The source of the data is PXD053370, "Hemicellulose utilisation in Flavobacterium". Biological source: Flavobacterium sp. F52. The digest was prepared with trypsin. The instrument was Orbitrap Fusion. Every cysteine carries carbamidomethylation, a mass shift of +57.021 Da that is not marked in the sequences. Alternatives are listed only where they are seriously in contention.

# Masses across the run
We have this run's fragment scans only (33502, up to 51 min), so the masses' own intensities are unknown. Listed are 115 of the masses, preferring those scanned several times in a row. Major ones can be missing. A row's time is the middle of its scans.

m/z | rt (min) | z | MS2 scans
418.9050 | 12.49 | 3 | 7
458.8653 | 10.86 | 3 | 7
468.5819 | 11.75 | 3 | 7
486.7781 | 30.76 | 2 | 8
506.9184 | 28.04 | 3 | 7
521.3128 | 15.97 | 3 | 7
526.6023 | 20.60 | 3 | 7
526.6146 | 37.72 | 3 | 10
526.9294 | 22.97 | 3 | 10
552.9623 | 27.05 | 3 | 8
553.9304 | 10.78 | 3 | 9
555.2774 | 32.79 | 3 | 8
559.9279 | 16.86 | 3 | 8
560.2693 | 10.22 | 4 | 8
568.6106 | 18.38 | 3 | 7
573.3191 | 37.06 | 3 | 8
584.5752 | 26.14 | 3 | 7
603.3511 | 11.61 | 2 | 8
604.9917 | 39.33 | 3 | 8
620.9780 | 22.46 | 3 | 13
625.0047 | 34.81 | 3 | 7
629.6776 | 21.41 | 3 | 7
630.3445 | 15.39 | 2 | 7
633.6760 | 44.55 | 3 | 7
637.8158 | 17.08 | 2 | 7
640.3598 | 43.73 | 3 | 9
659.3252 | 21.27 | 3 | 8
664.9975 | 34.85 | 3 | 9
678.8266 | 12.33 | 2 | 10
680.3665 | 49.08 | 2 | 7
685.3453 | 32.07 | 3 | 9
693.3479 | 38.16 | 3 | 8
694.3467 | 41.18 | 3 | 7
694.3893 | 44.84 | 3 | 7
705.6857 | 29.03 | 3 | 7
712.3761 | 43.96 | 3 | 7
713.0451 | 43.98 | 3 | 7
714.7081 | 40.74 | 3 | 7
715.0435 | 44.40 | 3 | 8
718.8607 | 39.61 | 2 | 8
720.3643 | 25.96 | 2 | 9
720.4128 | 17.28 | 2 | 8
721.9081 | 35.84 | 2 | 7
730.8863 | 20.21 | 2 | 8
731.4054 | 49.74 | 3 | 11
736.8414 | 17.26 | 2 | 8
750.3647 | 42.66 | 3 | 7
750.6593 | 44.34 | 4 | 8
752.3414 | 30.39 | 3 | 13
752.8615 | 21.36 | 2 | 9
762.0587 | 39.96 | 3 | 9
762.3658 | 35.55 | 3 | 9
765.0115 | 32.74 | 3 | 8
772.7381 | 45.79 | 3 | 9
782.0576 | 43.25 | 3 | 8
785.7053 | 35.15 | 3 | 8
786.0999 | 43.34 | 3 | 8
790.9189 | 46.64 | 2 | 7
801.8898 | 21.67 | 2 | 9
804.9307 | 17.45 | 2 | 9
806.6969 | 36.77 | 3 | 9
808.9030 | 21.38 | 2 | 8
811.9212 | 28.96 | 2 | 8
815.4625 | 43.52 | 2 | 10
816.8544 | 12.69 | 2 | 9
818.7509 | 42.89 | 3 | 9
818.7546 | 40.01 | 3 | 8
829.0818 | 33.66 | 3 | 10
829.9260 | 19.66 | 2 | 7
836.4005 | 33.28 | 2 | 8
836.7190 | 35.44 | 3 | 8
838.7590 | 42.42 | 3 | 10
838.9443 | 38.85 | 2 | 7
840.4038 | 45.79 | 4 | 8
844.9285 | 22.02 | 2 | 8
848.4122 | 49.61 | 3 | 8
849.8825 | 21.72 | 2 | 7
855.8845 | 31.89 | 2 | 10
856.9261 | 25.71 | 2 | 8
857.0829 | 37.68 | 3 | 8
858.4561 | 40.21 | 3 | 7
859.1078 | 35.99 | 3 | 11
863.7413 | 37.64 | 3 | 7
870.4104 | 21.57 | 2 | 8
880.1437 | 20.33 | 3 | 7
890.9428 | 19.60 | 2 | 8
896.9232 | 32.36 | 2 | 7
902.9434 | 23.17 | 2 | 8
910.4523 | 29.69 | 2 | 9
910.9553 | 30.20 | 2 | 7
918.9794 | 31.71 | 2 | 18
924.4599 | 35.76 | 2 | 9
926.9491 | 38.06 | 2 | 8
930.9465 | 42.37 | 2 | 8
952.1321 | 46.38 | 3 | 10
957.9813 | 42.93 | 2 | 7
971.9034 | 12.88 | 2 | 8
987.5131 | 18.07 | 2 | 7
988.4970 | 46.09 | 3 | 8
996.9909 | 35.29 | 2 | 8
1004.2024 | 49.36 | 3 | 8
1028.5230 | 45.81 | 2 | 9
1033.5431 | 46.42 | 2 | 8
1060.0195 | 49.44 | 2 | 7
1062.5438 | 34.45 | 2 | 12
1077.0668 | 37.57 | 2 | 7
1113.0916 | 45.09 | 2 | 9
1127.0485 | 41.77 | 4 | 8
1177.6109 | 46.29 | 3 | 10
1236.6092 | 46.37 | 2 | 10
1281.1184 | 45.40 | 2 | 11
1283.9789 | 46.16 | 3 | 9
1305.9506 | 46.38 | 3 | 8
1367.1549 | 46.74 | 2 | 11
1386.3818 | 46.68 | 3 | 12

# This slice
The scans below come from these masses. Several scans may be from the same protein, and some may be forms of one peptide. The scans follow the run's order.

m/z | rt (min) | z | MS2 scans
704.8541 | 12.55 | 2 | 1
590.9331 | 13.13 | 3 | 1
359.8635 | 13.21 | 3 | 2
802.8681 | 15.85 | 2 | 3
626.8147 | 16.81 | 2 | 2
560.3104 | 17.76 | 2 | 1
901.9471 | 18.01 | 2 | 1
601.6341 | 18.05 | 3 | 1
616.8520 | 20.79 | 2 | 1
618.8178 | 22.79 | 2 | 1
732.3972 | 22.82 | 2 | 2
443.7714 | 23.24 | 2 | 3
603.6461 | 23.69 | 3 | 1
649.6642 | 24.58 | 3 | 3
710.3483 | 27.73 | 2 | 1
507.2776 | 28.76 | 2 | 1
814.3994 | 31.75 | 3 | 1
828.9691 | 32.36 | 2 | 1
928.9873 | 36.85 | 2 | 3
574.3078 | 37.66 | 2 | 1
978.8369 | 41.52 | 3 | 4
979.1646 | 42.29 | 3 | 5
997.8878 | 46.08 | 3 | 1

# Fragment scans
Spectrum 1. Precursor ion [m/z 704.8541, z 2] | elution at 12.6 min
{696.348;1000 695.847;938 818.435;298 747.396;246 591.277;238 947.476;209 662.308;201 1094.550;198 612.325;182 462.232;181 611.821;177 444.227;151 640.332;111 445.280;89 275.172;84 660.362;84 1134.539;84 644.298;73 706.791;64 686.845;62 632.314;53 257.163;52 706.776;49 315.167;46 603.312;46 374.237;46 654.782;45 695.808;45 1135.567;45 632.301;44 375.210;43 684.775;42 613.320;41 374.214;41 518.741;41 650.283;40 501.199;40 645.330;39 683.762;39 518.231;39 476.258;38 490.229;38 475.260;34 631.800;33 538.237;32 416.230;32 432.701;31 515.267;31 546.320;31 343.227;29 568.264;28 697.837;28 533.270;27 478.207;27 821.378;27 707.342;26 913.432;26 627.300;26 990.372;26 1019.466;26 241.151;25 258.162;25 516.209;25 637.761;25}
Peptide: EGKFEASNTAVQK (prob. 99%)
Peak assignments:
275.172,y2
374.237,y3
445.280,y4
546.320,y5
660.362,y6
747.396,y7
818.435,y8
947.476,y9
1094.550,y10
611.821,y11^2
640.332,y12^2
315.167,b3
462.232,b4
591.277,b5
662.308,b6
518.231,b10^2
1134.539,b11
631.800,b12^2
603.312,y11-NH3^2
444.227,b4-H2O
644.298,b6-H2O
695.847,precursor-H2O^2
696.348,precursor-NH3^2
612.325,y11^2 isotope
632.301,b12^2 isotope

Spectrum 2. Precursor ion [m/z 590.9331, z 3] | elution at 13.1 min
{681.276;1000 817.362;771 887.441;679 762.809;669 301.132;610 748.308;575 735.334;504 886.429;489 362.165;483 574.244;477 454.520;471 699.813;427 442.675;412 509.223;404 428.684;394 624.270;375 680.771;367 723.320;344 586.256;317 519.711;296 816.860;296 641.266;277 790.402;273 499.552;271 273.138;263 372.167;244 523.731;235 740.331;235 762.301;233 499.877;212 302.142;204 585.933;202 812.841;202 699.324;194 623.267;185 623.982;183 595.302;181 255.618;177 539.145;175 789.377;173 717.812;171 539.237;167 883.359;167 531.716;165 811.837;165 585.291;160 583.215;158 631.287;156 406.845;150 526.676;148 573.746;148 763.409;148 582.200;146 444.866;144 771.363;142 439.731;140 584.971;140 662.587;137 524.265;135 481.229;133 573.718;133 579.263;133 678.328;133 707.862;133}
Peptide: no confident match

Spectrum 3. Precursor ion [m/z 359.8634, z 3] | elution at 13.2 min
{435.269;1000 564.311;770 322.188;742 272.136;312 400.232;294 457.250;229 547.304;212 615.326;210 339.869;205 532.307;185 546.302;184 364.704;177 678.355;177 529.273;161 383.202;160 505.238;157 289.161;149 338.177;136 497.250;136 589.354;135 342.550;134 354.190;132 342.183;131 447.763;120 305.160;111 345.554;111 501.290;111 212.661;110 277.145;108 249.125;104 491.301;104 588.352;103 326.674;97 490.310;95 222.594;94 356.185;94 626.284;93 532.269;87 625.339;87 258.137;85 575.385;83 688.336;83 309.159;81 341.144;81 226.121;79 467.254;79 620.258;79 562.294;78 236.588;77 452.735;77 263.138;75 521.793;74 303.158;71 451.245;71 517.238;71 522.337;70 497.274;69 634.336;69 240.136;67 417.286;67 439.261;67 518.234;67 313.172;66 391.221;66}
Peptide: RDKNELFR (prob. 99%)
Peak assignments:
322.188,y2
435.269,y3
564.311,y4
678.355,y5
272.136,b2
400.232,b3
305.160,y2-NH3
546.302,y4-H2O
452.735,y7-NH3^2
383.202,b3-NH3
497.250,b4-NH3
249.125,b4-NH3^2
626.284,b5-NH3
354.190,precursor-NH3^3

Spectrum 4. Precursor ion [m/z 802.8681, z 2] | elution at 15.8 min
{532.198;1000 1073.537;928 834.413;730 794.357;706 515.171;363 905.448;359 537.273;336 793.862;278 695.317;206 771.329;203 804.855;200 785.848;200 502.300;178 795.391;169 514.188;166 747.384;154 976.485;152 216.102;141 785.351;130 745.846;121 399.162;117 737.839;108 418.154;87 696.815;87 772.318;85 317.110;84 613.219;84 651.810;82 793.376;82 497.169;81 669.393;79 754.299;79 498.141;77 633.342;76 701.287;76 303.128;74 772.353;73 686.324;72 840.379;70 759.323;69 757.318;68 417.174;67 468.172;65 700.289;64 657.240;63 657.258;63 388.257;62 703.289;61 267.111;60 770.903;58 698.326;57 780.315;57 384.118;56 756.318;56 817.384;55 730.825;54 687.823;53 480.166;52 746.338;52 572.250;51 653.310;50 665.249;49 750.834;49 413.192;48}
Peptide: NTSNDPAASNMNAVAK (prob. 99%)
Peak assignments:
388.257,y4
502.300,y5
633.342,y6
747.384,y7
834.413,y8
905.448,y9
976.485,y10
1073.537,y11
537.273,y11^2
651.810,y13^2
695.317,y14^2
745.846,y15^2
216.102,b2
303.128,b3
417.174,b4
532.198,b5
700.289,b7
771.329,b8
817.384,y8-NH3
686.324,y14-H2O^2
399.162,b4-H2O
514.188,b5-H2O
515.171,b5-NH3
754.299,b8-NH3
793.862,precursor-H2O^2
794.357,precursor-NH3^2
317.110,SND internal
418.154,TSND internal
572.250,PAASNM internal

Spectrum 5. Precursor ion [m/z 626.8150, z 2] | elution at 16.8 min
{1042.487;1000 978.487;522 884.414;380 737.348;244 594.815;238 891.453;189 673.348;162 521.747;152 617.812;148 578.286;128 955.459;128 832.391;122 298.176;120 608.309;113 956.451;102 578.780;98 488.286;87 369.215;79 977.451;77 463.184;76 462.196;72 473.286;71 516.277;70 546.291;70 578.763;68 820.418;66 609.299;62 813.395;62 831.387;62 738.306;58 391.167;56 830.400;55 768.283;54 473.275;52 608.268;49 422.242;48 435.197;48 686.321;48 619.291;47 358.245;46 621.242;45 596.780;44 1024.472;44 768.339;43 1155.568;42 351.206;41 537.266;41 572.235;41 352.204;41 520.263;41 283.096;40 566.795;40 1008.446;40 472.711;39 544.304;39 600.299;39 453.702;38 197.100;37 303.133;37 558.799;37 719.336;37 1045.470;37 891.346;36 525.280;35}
Peptide: PISAFEADM(+15.99)KK (prob. 99%)
From: Amino acid permease (NU08_1209, A0A444W0W0, Flavobacterium anhuiense)
Peak assignments:
422.242,y3
537.266,y4
608.309,y5
737.348,y6
884.414,y7
955.459,y8
1042.487,y9
521.747,y9^2
1155.568,y10
578.286,y10^2
298.176,b3
369.215,b4
516.277,b5
831.387,b8
358.245,y3-CH4SO
544.304,y5-CH4SO
673.348,y6-CH4SO
719.336,y6-H2O
820.418,y7-CH4SO
891.453,y8-CH4SO
978.487,y9-CH4SO
1024.472,y9-H2O
546.291,y10-CH4SO^2
351.206,b4-H2O
488.286,a5
594.815,precursor-CH4SO^2
617.812,precursor-H2O^2
463.184,FEAD internal

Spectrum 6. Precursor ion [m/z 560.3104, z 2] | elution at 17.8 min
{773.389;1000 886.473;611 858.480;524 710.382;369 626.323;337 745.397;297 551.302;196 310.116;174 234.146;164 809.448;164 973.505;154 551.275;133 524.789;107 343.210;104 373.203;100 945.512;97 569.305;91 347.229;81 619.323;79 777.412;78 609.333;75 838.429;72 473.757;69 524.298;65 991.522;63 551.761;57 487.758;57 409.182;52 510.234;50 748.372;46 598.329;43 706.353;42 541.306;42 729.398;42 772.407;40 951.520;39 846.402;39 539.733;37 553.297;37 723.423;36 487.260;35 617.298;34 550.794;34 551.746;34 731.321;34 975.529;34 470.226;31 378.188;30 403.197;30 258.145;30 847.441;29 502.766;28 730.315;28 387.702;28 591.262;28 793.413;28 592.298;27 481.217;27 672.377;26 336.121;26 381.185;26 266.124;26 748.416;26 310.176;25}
Peptide: SVRPEGFISK (prob. 99%)
Peak assignments:
234.146,y2
347.229,y3
777.412,y7
343.210,b3
569.305,b5
626.323,b6
773.389,b7
886.473,b8
973.505,b9
487.260,b9^2
378.188,b7-H2O^2
541.306,a5
598.329,a6
745.397,a7
858.480,a8
945.512,a9
551.302,precursor-H2O^2
Probably co-isolated: DGHVTGYLTR (2+), giving b3 310.116, b4 409.182, b5 510.234, y5 609.333, y6 710.382, b7 730.315, y7 809.448

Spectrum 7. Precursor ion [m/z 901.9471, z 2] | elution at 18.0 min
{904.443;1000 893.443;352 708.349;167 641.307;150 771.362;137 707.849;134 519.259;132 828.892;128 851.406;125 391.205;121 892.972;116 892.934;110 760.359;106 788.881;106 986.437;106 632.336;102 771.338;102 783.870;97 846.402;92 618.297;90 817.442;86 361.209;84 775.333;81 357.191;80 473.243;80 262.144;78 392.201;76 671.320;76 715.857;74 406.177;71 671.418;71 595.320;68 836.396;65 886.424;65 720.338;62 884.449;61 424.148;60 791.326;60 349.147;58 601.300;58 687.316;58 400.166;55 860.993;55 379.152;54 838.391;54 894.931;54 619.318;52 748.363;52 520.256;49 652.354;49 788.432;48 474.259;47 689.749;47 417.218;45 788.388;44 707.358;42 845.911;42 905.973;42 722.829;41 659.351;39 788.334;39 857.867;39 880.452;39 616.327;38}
Peptide: INYAGLGKHEEETVDK (prob. 99%)
Peak assignments:
262.144,y2
361.209,y3
720.338,y6
986.437,y8
788.388,y14^2
391.205,b3
519.259,b5
632.336,b6
817.442,b8
671.320,b12^2
828.892,b15^2
836.396,y15-H2O^2
892.934,precursor-H2O^2
893.443,precursor-NH3^2
349.147,NYA internal

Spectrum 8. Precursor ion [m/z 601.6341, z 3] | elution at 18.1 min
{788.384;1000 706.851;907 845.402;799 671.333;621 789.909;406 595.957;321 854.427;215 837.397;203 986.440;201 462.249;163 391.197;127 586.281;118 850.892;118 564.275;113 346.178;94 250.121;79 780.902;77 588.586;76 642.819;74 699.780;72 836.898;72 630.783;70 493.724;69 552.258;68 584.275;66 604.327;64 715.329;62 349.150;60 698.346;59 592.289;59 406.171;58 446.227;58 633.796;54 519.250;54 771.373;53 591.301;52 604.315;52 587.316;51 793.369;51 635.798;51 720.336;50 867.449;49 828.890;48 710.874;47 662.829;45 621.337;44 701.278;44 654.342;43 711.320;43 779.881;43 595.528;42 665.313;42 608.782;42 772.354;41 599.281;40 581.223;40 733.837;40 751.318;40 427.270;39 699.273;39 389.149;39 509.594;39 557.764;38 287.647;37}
Same neutral mass as scan 7, in a different charge state and at about the same time. Shared peaks include scan 7's b3, b5, b12^2, b15^2, y6, y8 and y14^2.
Peptide: INYAGLGKHEEETVDK (prob. 99%)
Peak assignments:
462.249,y4
591.301,y5
720.336,y6
986.440,y8
493.724,y8^2
557.764,y9^2
586.281,y10^2
642.819,y11^2
706.851,y13^2
788.384,y14^2
845.402,y15^2
391.197,b3
519.250,b5
671.333,b12^2
771.373,b14^2
828.890,b15^2
662.829,y12-NH3^2
698.346,y13-NH3^2
779.881,y14-NH3^2
836.898,y15-NH3^2
595.957,precursor-NH3^3
349.150,NYA internal
406.171,NYAG internal

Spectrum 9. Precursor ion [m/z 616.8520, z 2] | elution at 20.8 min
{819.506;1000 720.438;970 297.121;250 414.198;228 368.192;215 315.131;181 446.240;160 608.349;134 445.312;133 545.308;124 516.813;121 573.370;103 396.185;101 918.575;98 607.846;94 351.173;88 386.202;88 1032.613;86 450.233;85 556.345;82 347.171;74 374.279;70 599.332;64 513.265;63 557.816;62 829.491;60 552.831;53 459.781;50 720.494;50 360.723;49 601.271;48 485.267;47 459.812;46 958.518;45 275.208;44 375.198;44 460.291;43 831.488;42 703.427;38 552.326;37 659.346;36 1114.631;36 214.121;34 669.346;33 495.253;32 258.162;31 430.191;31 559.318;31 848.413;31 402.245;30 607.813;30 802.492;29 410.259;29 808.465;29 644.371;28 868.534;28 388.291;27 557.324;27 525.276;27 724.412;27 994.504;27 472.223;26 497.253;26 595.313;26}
Peptide: EANVVFQAVKK (prob. 99%)
Peak assignments:
275.208,y2
374.279,y3
445.312,y4
573.370,y5
720.438,y6
360.723,y6^2
819.506,y7
410.259,y7^2
918.575,y8
1032.613,y9
516.813,y9^2
552.326,y10^2
315.131,b3
414.198,b4
513.265,b5
556.345,y5-NH3
802.492,y7-NH3
297.121,b3-H2O
396.185,b4-H2O
495.253,b5-H2O
386.202,a4
607.846,precursor-H2O^2
347.171,FQA internal
446.240,VFQA internal
608.349,precursor-H2O^2 isotope

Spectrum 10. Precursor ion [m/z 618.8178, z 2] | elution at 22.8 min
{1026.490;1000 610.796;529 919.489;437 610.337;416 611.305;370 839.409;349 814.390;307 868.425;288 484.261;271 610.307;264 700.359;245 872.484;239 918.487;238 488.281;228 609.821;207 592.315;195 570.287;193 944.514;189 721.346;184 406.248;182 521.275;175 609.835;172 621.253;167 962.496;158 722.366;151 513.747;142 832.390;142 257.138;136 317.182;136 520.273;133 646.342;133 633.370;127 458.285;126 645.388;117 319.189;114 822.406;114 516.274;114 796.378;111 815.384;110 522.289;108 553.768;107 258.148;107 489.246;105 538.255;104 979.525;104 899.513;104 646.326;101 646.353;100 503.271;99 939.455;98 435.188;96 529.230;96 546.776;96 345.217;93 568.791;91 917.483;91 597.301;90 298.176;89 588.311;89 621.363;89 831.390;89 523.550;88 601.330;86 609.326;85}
Relative to scan 5, the neutral mass is about 15.99 Da lighter. Shared peaks include scan 5's b3, b5 and b8. Moved by the same mass: scan 5's y3 to 406.248, y4 to 521.275, y5 to 592.315, y6 to 721.346, y7 to 868.425.
Peptide: PISAFEADMKK (prob. 99%)
From: Amino acid permease (NU08_1209, A0A444W0W0, Flavobacterium anhuiense)
Peak assignments:
406.248,y3
521.275,y4
592.315,y5
721.346,y6
868.425,y7
939.455,y8
1026.490,y9
513.747,y9^2
570.287,y10^2
298.176,b3
516.274,b5
831.390,b8
503.271,y4-H2O
609.821,precursor-H2O^2
610.307,precursor-NH3^2
435.188,SAFE internal

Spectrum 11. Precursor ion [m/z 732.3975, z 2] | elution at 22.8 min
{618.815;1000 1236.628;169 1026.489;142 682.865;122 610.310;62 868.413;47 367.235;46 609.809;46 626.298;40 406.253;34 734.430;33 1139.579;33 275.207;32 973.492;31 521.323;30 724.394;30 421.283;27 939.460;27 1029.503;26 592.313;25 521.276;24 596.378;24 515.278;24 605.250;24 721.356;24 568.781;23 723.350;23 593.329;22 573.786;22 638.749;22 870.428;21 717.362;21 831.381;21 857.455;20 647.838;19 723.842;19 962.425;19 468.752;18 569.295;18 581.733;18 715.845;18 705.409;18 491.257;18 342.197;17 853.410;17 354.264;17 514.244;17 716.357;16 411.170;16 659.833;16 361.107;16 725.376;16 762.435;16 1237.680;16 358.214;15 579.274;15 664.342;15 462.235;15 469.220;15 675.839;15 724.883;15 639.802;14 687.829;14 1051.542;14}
Compared with scan 10, the neutral mass is about 227.16 Da heavier. The peaks in common include scan 10's y3, y4, y5, y6, y7, y8 and y9.
Peptide: VKPISAFEADMKK (prob. 99%)
From: Amino acid permease (NU08_1209, A0A444W0W0, Flavobacterium anhuiense)
Peak assignments:
275.207,y2
406.253,y3
521.276,y4
592.313,y5
721.356,y6
868.413,y7
939.460,y8
1026.489,y9
1139.579,y10
1236.628,y11
618.815,y11^2
682.865,y12^2
596.378,b6
609.809,y11-H2O^2
610.310,y11-NH3^2
421.283,b4-NH3

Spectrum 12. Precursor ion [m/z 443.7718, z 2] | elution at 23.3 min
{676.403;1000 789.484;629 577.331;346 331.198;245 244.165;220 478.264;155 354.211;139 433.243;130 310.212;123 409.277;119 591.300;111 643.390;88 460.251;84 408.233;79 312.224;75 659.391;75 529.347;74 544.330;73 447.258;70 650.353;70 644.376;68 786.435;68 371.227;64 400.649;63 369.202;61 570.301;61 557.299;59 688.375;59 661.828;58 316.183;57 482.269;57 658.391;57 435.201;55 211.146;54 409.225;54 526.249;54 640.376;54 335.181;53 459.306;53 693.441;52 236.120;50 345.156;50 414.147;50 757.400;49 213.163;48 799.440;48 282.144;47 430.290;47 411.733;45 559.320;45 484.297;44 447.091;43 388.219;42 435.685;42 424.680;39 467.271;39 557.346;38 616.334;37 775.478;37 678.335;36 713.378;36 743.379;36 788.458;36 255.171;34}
Peptide: PLVVFSPK (prob. 99%)
Peak assignments:
244.165,y2
331.198,y3
478.264,y4
577.331,y5
676.403,y6
789.484,y7
211.146,b2
310.212,b3
409.277,b4
643.390,b6
460.251,y4-H2O
559.320,y5-H2O
658.391,y6-H2O
433.243,VVFS internal

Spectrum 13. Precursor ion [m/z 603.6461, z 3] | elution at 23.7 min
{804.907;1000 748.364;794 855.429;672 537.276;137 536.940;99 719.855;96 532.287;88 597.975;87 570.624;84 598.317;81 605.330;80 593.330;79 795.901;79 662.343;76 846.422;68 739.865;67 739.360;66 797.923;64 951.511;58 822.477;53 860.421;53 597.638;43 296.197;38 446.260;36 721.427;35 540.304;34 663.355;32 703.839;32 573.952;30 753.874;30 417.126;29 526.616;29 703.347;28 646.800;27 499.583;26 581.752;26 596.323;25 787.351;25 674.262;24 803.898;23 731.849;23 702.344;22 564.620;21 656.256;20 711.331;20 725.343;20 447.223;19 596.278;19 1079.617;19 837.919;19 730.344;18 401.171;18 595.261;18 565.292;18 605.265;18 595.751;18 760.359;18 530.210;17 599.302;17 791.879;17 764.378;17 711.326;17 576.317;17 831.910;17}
Peptide: VTLGDDEKETKFELGK (prob. 99%)
Peak assignments:
446.260,y4
593.330,y5
721.427,y6
822.477,y7
951.511,y8
1079.617,y9
540.304,y9^2
662.343,y11^2
719.855,y12^2
748.364,y13^2
804.907,y14^2
536.940,y14^3
855.429,y15^2
570.624,y15^3
831.910,b15^2
596.323,y10-NH3^2
711.331,y12-NH3^2
739.360,y13-H2O^2
739.865,y13-NH3^2
795.901,y14-H2O^2
846.422,y15-H2O^2
296.197,b3-H2O
597.638,precursor-H2O^3
597.975,precursor-NH3^3
417.126,GDDE internal
447.223,FELG internal
537.276,y14^3 isotope

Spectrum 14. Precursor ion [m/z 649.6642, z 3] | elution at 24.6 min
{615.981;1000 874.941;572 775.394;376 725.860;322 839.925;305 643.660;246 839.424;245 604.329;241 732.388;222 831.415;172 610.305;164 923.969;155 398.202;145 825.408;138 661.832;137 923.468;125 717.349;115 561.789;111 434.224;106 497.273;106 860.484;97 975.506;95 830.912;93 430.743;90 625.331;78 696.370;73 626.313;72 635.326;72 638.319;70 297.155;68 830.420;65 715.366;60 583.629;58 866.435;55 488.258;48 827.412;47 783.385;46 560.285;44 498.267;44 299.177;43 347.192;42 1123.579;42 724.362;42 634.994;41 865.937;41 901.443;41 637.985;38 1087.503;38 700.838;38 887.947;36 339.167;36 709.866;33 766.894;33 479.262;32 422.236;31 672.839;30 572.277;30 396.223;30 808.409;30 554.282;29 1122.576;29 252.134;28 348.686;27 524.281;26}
Peptide: TPAQVQAEFDKQGLSAEK (prob. 99%)
Peak assignments:
347.192,y3
434.224,y4
604.329,y6
732.388,y7
860.484,y8
430.743,y8^2
975.506,y9
488.258,y9^2
1122.576,y10
561.789,y10^2
626.313,y11^2
661.832,y12^2
725.860,y13^2
775.394,y14^2
839.424,y15^2
874.941,y16^2
583.629,y16^3
923.468,y17^2
615.981,y17^3
398.202,b4
497.273,b5
625.331,b6
696.370,b7
825.408,b8
1087.503,b10
700.838,b13^2
715.366,y7-NH3
717.349,y13-NH3^2
830.420,y15-H2O^2
830.912,y15-NH3^2
865.937,y16-H2O^2
866.435,y16-NH3^2
252.134,b3-H2O
479.262,b5-H2O
827.412,b16-H2O^2
643.660,precursor-H2O^3
297.155,PAQ internal
396.223,PAQV internal
524.281,PAQVQ internal
831.415,y15-NH3^2 isotope
839.925,y15^2 isotope
923.969,y17^2 isotope

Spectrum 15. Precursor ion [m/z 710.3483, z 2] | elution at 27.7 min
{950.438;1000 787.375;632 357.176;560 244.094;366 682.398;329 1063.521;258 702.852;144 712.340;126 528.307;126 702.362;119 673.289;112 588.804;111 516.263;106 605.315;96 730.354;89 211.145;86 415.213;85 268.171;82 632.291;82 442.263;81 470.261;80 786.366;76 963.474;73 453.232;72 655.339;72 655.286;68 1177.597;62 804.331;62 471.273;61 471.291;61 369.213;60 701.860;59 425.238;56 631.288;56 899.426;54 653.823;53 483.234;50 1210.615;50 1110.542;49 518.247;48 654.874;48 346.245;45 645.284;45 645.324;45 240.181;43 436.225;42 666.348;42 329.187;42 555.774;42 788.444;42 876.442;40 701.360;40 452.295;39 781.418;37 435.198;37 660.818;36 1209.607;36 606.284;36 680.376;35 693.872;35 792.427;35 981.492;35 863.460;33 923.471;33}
Peptide: DQLIYGVDTHMK (prob. 99%)
Peak assignments:
415.213,y3
516.263,y4
631.288,y5
730.354,y6
787.375,y7
950.438,y8
1063.521,y9
588.804,y10^2
244.094,b2
357.176,b3
470.261,b4
712.340,y6-H2O
453.232,b4-NH3
442.263,a4

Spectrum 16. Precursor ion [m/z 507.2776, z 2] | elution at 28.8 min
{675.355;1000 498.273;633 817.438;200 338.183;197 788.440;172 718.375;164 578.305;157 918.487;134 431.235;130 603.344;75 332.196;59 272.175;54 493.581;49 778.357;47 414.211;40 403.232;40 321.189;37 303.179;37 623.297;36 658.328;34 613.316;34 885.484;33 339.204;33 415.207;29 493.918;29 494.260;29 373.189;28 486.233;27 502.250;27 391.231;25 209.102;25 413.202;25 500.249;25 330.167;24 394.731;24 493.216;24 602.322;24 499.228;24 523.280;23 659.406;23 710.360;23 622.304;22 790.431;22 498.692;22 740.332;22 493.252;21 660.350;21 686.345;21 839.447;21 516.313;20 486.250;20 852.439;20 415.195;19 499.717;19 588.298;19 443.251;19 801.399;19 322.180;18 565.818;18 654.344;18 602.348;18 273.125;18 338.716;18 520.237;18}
Peptide: QPIPFQAGR (prob. 99%)
Peak assignments:
303.179,y3
431.235,y4
578.305,y5
675.355,y6
338.183,y6^2
788.440,y7
394.731,y7^2
885.484,y8
443.251,y8^2
339.204,b3
839.447,b8
414.211,y4-NH3
658.328,y6-NH3
321.189,b3-H2O
322.180,b3-NH3
498.273,precursor-H2O^2
373.189,PFQ internal

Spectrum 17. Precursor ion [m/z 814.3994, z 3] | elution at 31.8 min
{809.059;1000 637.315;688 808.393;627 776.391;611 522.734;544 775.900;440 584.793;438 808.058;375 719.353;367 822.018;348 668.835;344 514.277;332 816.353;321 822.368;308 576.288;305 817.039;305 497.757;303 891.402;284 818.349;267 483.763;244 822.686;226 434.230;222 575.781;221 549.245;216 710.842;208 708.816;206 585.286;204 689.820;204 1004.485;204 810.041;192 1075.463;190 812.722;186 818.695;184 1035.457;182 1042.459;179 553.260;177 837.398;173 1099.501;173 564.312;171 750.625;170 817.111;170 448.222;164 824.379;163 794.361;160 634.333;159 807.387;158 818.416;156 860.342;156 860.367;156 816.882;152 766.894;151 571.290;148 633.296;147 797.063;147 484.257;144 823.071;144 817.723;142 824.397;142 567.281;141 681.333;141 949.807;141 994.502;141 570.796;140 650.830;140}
Peptide: RAYKDNFVSSPATIDNIMNER (prob. 90%)
Peak assignments:
549.245,y4
891.402,y7
1004.485,y8
553.260,y9^2
637.315,y11^2
634.333,b5
448.222,b7^2
994.502,b8
497.757,b8^2
584.793,b10^2
668.835,b12^2
719.353,b13^2
775.900,b14^2
575.781,b10-H2O^2
576.288,b10-NH3^2
710.842,b13-NH3^2
766.894,b14-H2O^2
824.397,b15-H2O^2
808.393,precursor-H2O^3

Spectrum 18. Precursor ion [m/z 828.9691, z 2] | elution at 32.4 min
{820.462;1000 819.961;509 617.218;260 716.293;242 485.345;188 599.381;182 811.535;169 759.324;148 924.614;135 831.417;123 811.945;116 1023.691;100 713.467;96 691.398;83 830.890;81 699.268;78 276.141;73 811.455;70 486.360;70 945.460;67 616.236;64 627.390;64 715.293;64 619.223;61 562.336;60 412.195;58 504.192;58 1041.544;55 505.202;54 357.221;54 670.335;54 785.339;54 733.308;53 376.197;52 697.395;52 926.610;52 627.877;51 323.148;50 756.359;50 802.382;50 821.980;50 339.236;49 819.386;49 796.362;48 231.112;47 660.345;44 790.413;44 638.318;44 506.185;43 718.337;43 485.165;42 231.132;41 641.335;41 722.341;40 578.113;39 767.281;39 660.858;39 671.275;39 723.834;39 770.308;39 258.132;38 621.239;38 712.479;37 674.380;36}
Peptide: QFENDVIVINPIKK (prob. 99%)
Peak assignments:
485.345,y4
599.381,y5
712.479,y6
811.535,y7
924.614,y8
1023.691,y9
691.398,y12^2
733.308,b6
945.460,b8
616.236,b5-H2O
617.218,b5-NH3
715.293,b6-H2O
716.293,b6-NH3
819.961,precursor-H2O^2
820.462,precursor-NH3^2
339.236,PIK internal
506.185,FEND internal

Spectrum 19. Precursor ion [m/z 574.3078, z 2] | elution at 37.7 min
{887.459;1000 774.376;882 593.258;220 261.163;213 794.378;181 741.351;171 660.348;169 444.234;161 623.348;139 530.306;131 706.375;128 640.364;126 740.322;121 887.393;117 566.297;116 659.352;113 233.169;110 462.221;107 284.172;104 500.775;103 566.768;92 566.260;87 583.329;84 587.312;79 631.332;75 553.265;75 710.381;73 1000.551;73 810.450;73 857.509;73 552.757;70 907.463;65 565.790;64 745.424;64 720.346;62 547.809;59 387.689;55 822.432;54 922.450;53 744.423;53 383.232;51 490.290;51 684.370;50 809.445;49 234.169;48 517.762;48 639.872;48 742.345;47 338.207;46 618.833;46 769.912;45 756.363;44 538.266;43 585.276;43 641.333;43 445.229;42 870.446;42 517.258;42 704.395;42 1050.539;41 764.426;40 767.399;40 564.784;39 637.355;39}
Peptide: FLIDEFVHK (prob. 99%)
Peak assignments:
284.172,y2
530.306,y4
659.352,y5
774.376,y6
387.689,y6^2
887.459,y7
444.234,y7^2
1000.551,y8
500.775,y8^2
261.163,b2
641.333,y5-H2O
756.363,y6-H2O
870.446,y7-NH3
233.169,a2
565.790,precursor-NH3^2

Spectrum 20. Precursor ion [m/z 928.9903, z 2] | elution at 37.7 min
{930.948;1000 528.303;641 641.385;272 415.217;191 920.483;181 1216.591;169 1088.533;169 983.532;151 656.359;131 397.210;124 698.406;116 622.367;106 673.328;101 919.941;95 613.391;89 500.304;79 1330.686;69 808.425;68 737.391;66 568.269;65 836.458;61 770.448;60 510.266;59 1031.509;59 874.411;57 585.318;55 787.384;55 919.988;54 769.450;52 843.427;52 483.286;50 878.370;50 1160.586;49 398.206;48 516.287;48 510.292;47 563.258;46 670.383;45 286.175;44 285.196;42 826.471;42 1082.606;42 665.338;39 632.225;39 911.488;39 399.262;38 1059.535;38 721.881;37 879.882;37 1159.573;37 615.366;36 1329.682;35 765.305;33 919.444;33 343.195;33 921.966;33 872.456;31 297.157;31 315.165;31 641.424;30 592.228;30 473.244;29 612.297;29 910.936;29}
Peptide: IETAIIGAGTSGLYTAYR (prob. 99%)
Peak assignments:
510.266,y4
673.328,y5
843.427,y7
1031.509,y9
1088.533,y10
1159.573,y11
1216.591,y12
1329.682,y13
665.338,y13^2
721.881,y14^2
872.456,y17^2
415.217,b4
528.303,b5
641.385,b6
698.406,b7
769.450,b8
826.471,b9
397.210,b4-H2O
510.292,b5-H2O
500.304,a5
613.391,a6
919.988,precursor-H2O^2
920.483,precursor-NH3^2
286.175,TAI internal
399.262,TAII internal
1160.586,y11 isotope

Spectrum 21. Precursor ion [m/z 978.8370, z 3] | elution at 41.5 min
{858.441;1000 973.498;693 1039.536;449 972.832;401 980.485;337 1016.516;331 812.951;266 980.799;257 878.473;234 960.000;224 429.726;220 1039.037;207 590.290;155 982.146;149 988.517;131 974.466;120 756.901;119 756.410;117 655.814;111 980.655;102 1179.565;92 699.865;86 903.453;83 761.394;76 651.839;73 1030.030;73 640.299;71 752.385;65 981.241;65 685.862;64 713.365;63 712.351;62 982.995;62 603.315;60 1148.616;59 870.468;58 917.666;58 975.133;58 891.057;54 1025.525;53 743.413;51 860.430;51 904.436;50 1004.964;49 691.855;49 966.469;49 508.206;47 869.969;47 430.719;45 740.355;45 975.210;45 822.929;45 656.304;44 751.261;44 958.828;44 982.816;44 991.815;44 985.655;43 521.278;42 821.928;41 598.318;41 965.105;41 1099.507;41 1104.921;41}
Peptide: ISSTSYISNGKFLLLMYGTPGTNSGAVR (prob. 90%)
Peak assignments:
603.315,y6
761.394,y8
858.441,y9
429.726,y9^2
1016.516,y11
1179.565,y12
590.290,y12^2
655.814,y13^2
712.351,y14^2
1148.616,y22^2
752.385,b7
699.865,b13^2
756.410,b14^2
812.951,b15^2
878.473,b16^2
960.000,b17^2
988.517,b18^2
1039.037,b19^2
1039.536,y20-H2O^2
869.969,b16-NH3^2
1030.030,b19-H2O^2
972.832,precursor-H2O^3
521.278,LLMY internal
870.468,b16-NH3^2 isotope

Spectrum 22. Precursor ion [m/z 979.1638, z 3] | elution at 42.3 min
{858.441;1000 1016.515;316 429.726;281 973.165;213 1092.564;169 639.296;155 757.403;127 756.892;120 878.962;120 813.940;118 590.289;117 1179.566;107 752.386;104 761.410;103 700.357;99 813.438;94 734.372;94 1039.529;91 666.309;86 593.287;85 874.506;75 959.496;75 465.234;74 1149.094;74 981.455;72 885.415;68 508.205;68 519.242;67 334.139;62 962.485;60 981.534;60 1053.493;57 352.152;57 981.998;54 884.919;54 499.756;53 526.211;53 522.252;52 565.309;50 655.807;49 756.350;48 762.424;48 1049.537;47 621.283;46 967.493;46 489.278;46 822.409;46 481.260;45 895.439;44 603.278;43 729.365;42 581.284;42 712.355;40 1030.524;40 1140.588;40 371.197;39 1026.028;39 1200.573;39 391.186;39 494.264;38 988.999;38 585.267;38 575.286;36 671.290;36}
Compared with scan 21, this peptide measures about 0.98 Da heavier. The peaks in common include scan 21's b7, y9, y9^2, y11, y12, y12^2, y13^2 and y14^2. Moved by the same mass, divided by the ion's charge: scan 21's b13^2 to 700.357, b14^2 to 756.892, b15^2 to 813.438, b16^2 to 878.962, b18^2 to 988.999.
Peptide: ISSTSYISN(+0.98)GKFLLLMYGTPGTNSGAVR (prob. 80%)
Peak assignments:
489.278,y5
858.441,y9
429.726,y9^2
959.496,y10
1016.515,y11
1179.566,y12
590.289,y12^2
655.807,y13^2
712.355,y14^2
1092.564,y21^2
1149.094,y22^2
639.296,b6
752.386,b7
700.357,b13^2
756.892,b14^2
813.438,b15^2
878.962,b16^2
988.999,b18^2
1039.529,b19^2
499.756,y11-H2O^2
581.284,y12-H2O^2
1140.588,y22-NH3^2
371.197,b4-H2O
621.283,b6-H2O
734.372,b7-H2O
1030.524,b19-H2O^2
973.165,precursor-H2O^3
334.139,TSY-H2O internal
352.152,TSY internal
465.234,TSYI internal
813.940,b15^2 isotope

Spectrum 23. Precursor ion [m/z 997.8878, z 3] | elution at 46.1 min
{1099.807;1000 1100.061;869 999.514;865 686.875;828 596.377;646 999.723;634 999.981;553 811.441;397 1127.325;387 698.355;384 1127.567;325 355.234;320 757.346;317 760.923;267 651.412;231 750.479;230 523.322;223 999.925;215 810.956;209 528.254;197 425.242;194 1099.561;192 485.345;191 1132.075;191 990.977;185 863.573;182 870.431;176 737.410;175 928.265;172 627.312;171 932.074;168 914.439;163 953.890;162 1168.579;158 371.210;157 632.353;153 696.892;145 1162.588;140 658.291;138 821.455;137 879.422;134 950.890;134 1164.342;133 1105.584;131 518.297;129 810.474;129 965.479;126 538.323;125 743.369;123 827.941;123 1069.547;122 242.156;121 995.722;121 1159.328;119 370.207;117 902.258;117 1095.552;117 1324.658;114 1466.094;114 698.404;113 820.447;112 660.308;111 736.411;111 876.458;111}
Peptide: DLQDWVIKPALLQVPGIADVTTFGGPLK (prob. 90%)
Peak assignments:
820.447,y8
1105.584,y11
686.875,y14^2
736.411,y15^2
658.291,b5
757.346,b6
870.431,b7
696.892,b12^2
760.923,b13^2
810.474,b14^2

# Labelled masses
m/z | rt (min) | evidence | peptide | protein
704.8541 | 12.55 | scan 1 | EGKFEASNTAVQK | -
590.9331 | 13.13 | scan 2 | unknown | -
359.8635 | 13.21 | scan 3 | RDKNELFR | -
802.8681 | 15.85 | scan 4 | NTSNDPAASNMNAVAK | -
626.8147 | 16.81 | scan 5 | PISAFEADM(+15.99)KK | Amino acid permease (A0A444W0W0)
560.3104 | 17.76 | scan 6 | SVRPEGFISK | -
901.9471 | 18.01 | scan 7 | INYAGLGKHEEETVDK | -
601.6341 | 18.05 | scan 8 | INYAGLGKHEEETVDK | -
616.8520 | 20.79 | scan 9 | EANVVFQAVKK | -
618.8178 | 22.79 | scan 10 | PISAFEADMKK | Amino acid permease (A0A444W0W0)
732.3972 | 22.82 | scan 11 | VKPISAFEADMKK | Amino acid permease (A0A444W0W0)
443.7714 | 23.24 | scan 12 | PLVVFSPK | -
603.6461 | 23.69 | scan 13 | VTLGDDEKETKFELGK | -
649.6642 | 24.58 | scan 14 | TPAQVQAEFDKQGLSAEK | -
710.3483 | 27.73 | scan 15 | DQLIYGVDTHMK | -
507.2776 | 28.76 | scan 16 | QPIPFQAGR | -
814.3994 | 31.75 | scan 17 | RAYKDNFVSSPATIDNIMNER | -
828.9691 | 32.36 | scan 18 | QFENDVIVINPIKK | -
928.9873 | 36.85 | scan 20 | IETAIIGAGTSGLYTAYR | -
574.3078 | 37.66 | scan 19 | FLIDEFVHK | -
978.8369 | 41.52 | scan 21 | ISSTSYISNGKFLLLMYGTPGTNSGAVR | -
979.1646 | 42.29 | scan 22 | ISSTSYISN(+0.98)GKFLLLMYGTPGTNSGAVR (uncertain) | -
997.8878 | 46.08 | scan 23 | DLQDWVIKPALLQVPGIADVTTFGGPLK | -

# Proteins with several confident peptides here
- Scans 5, 10 and 11: 2 peptides of Amino acid permease (NU08_1209, A0A444W0W0, Flavobacterium anhuiense). These scans cover residues 6-18 of its 490 residues.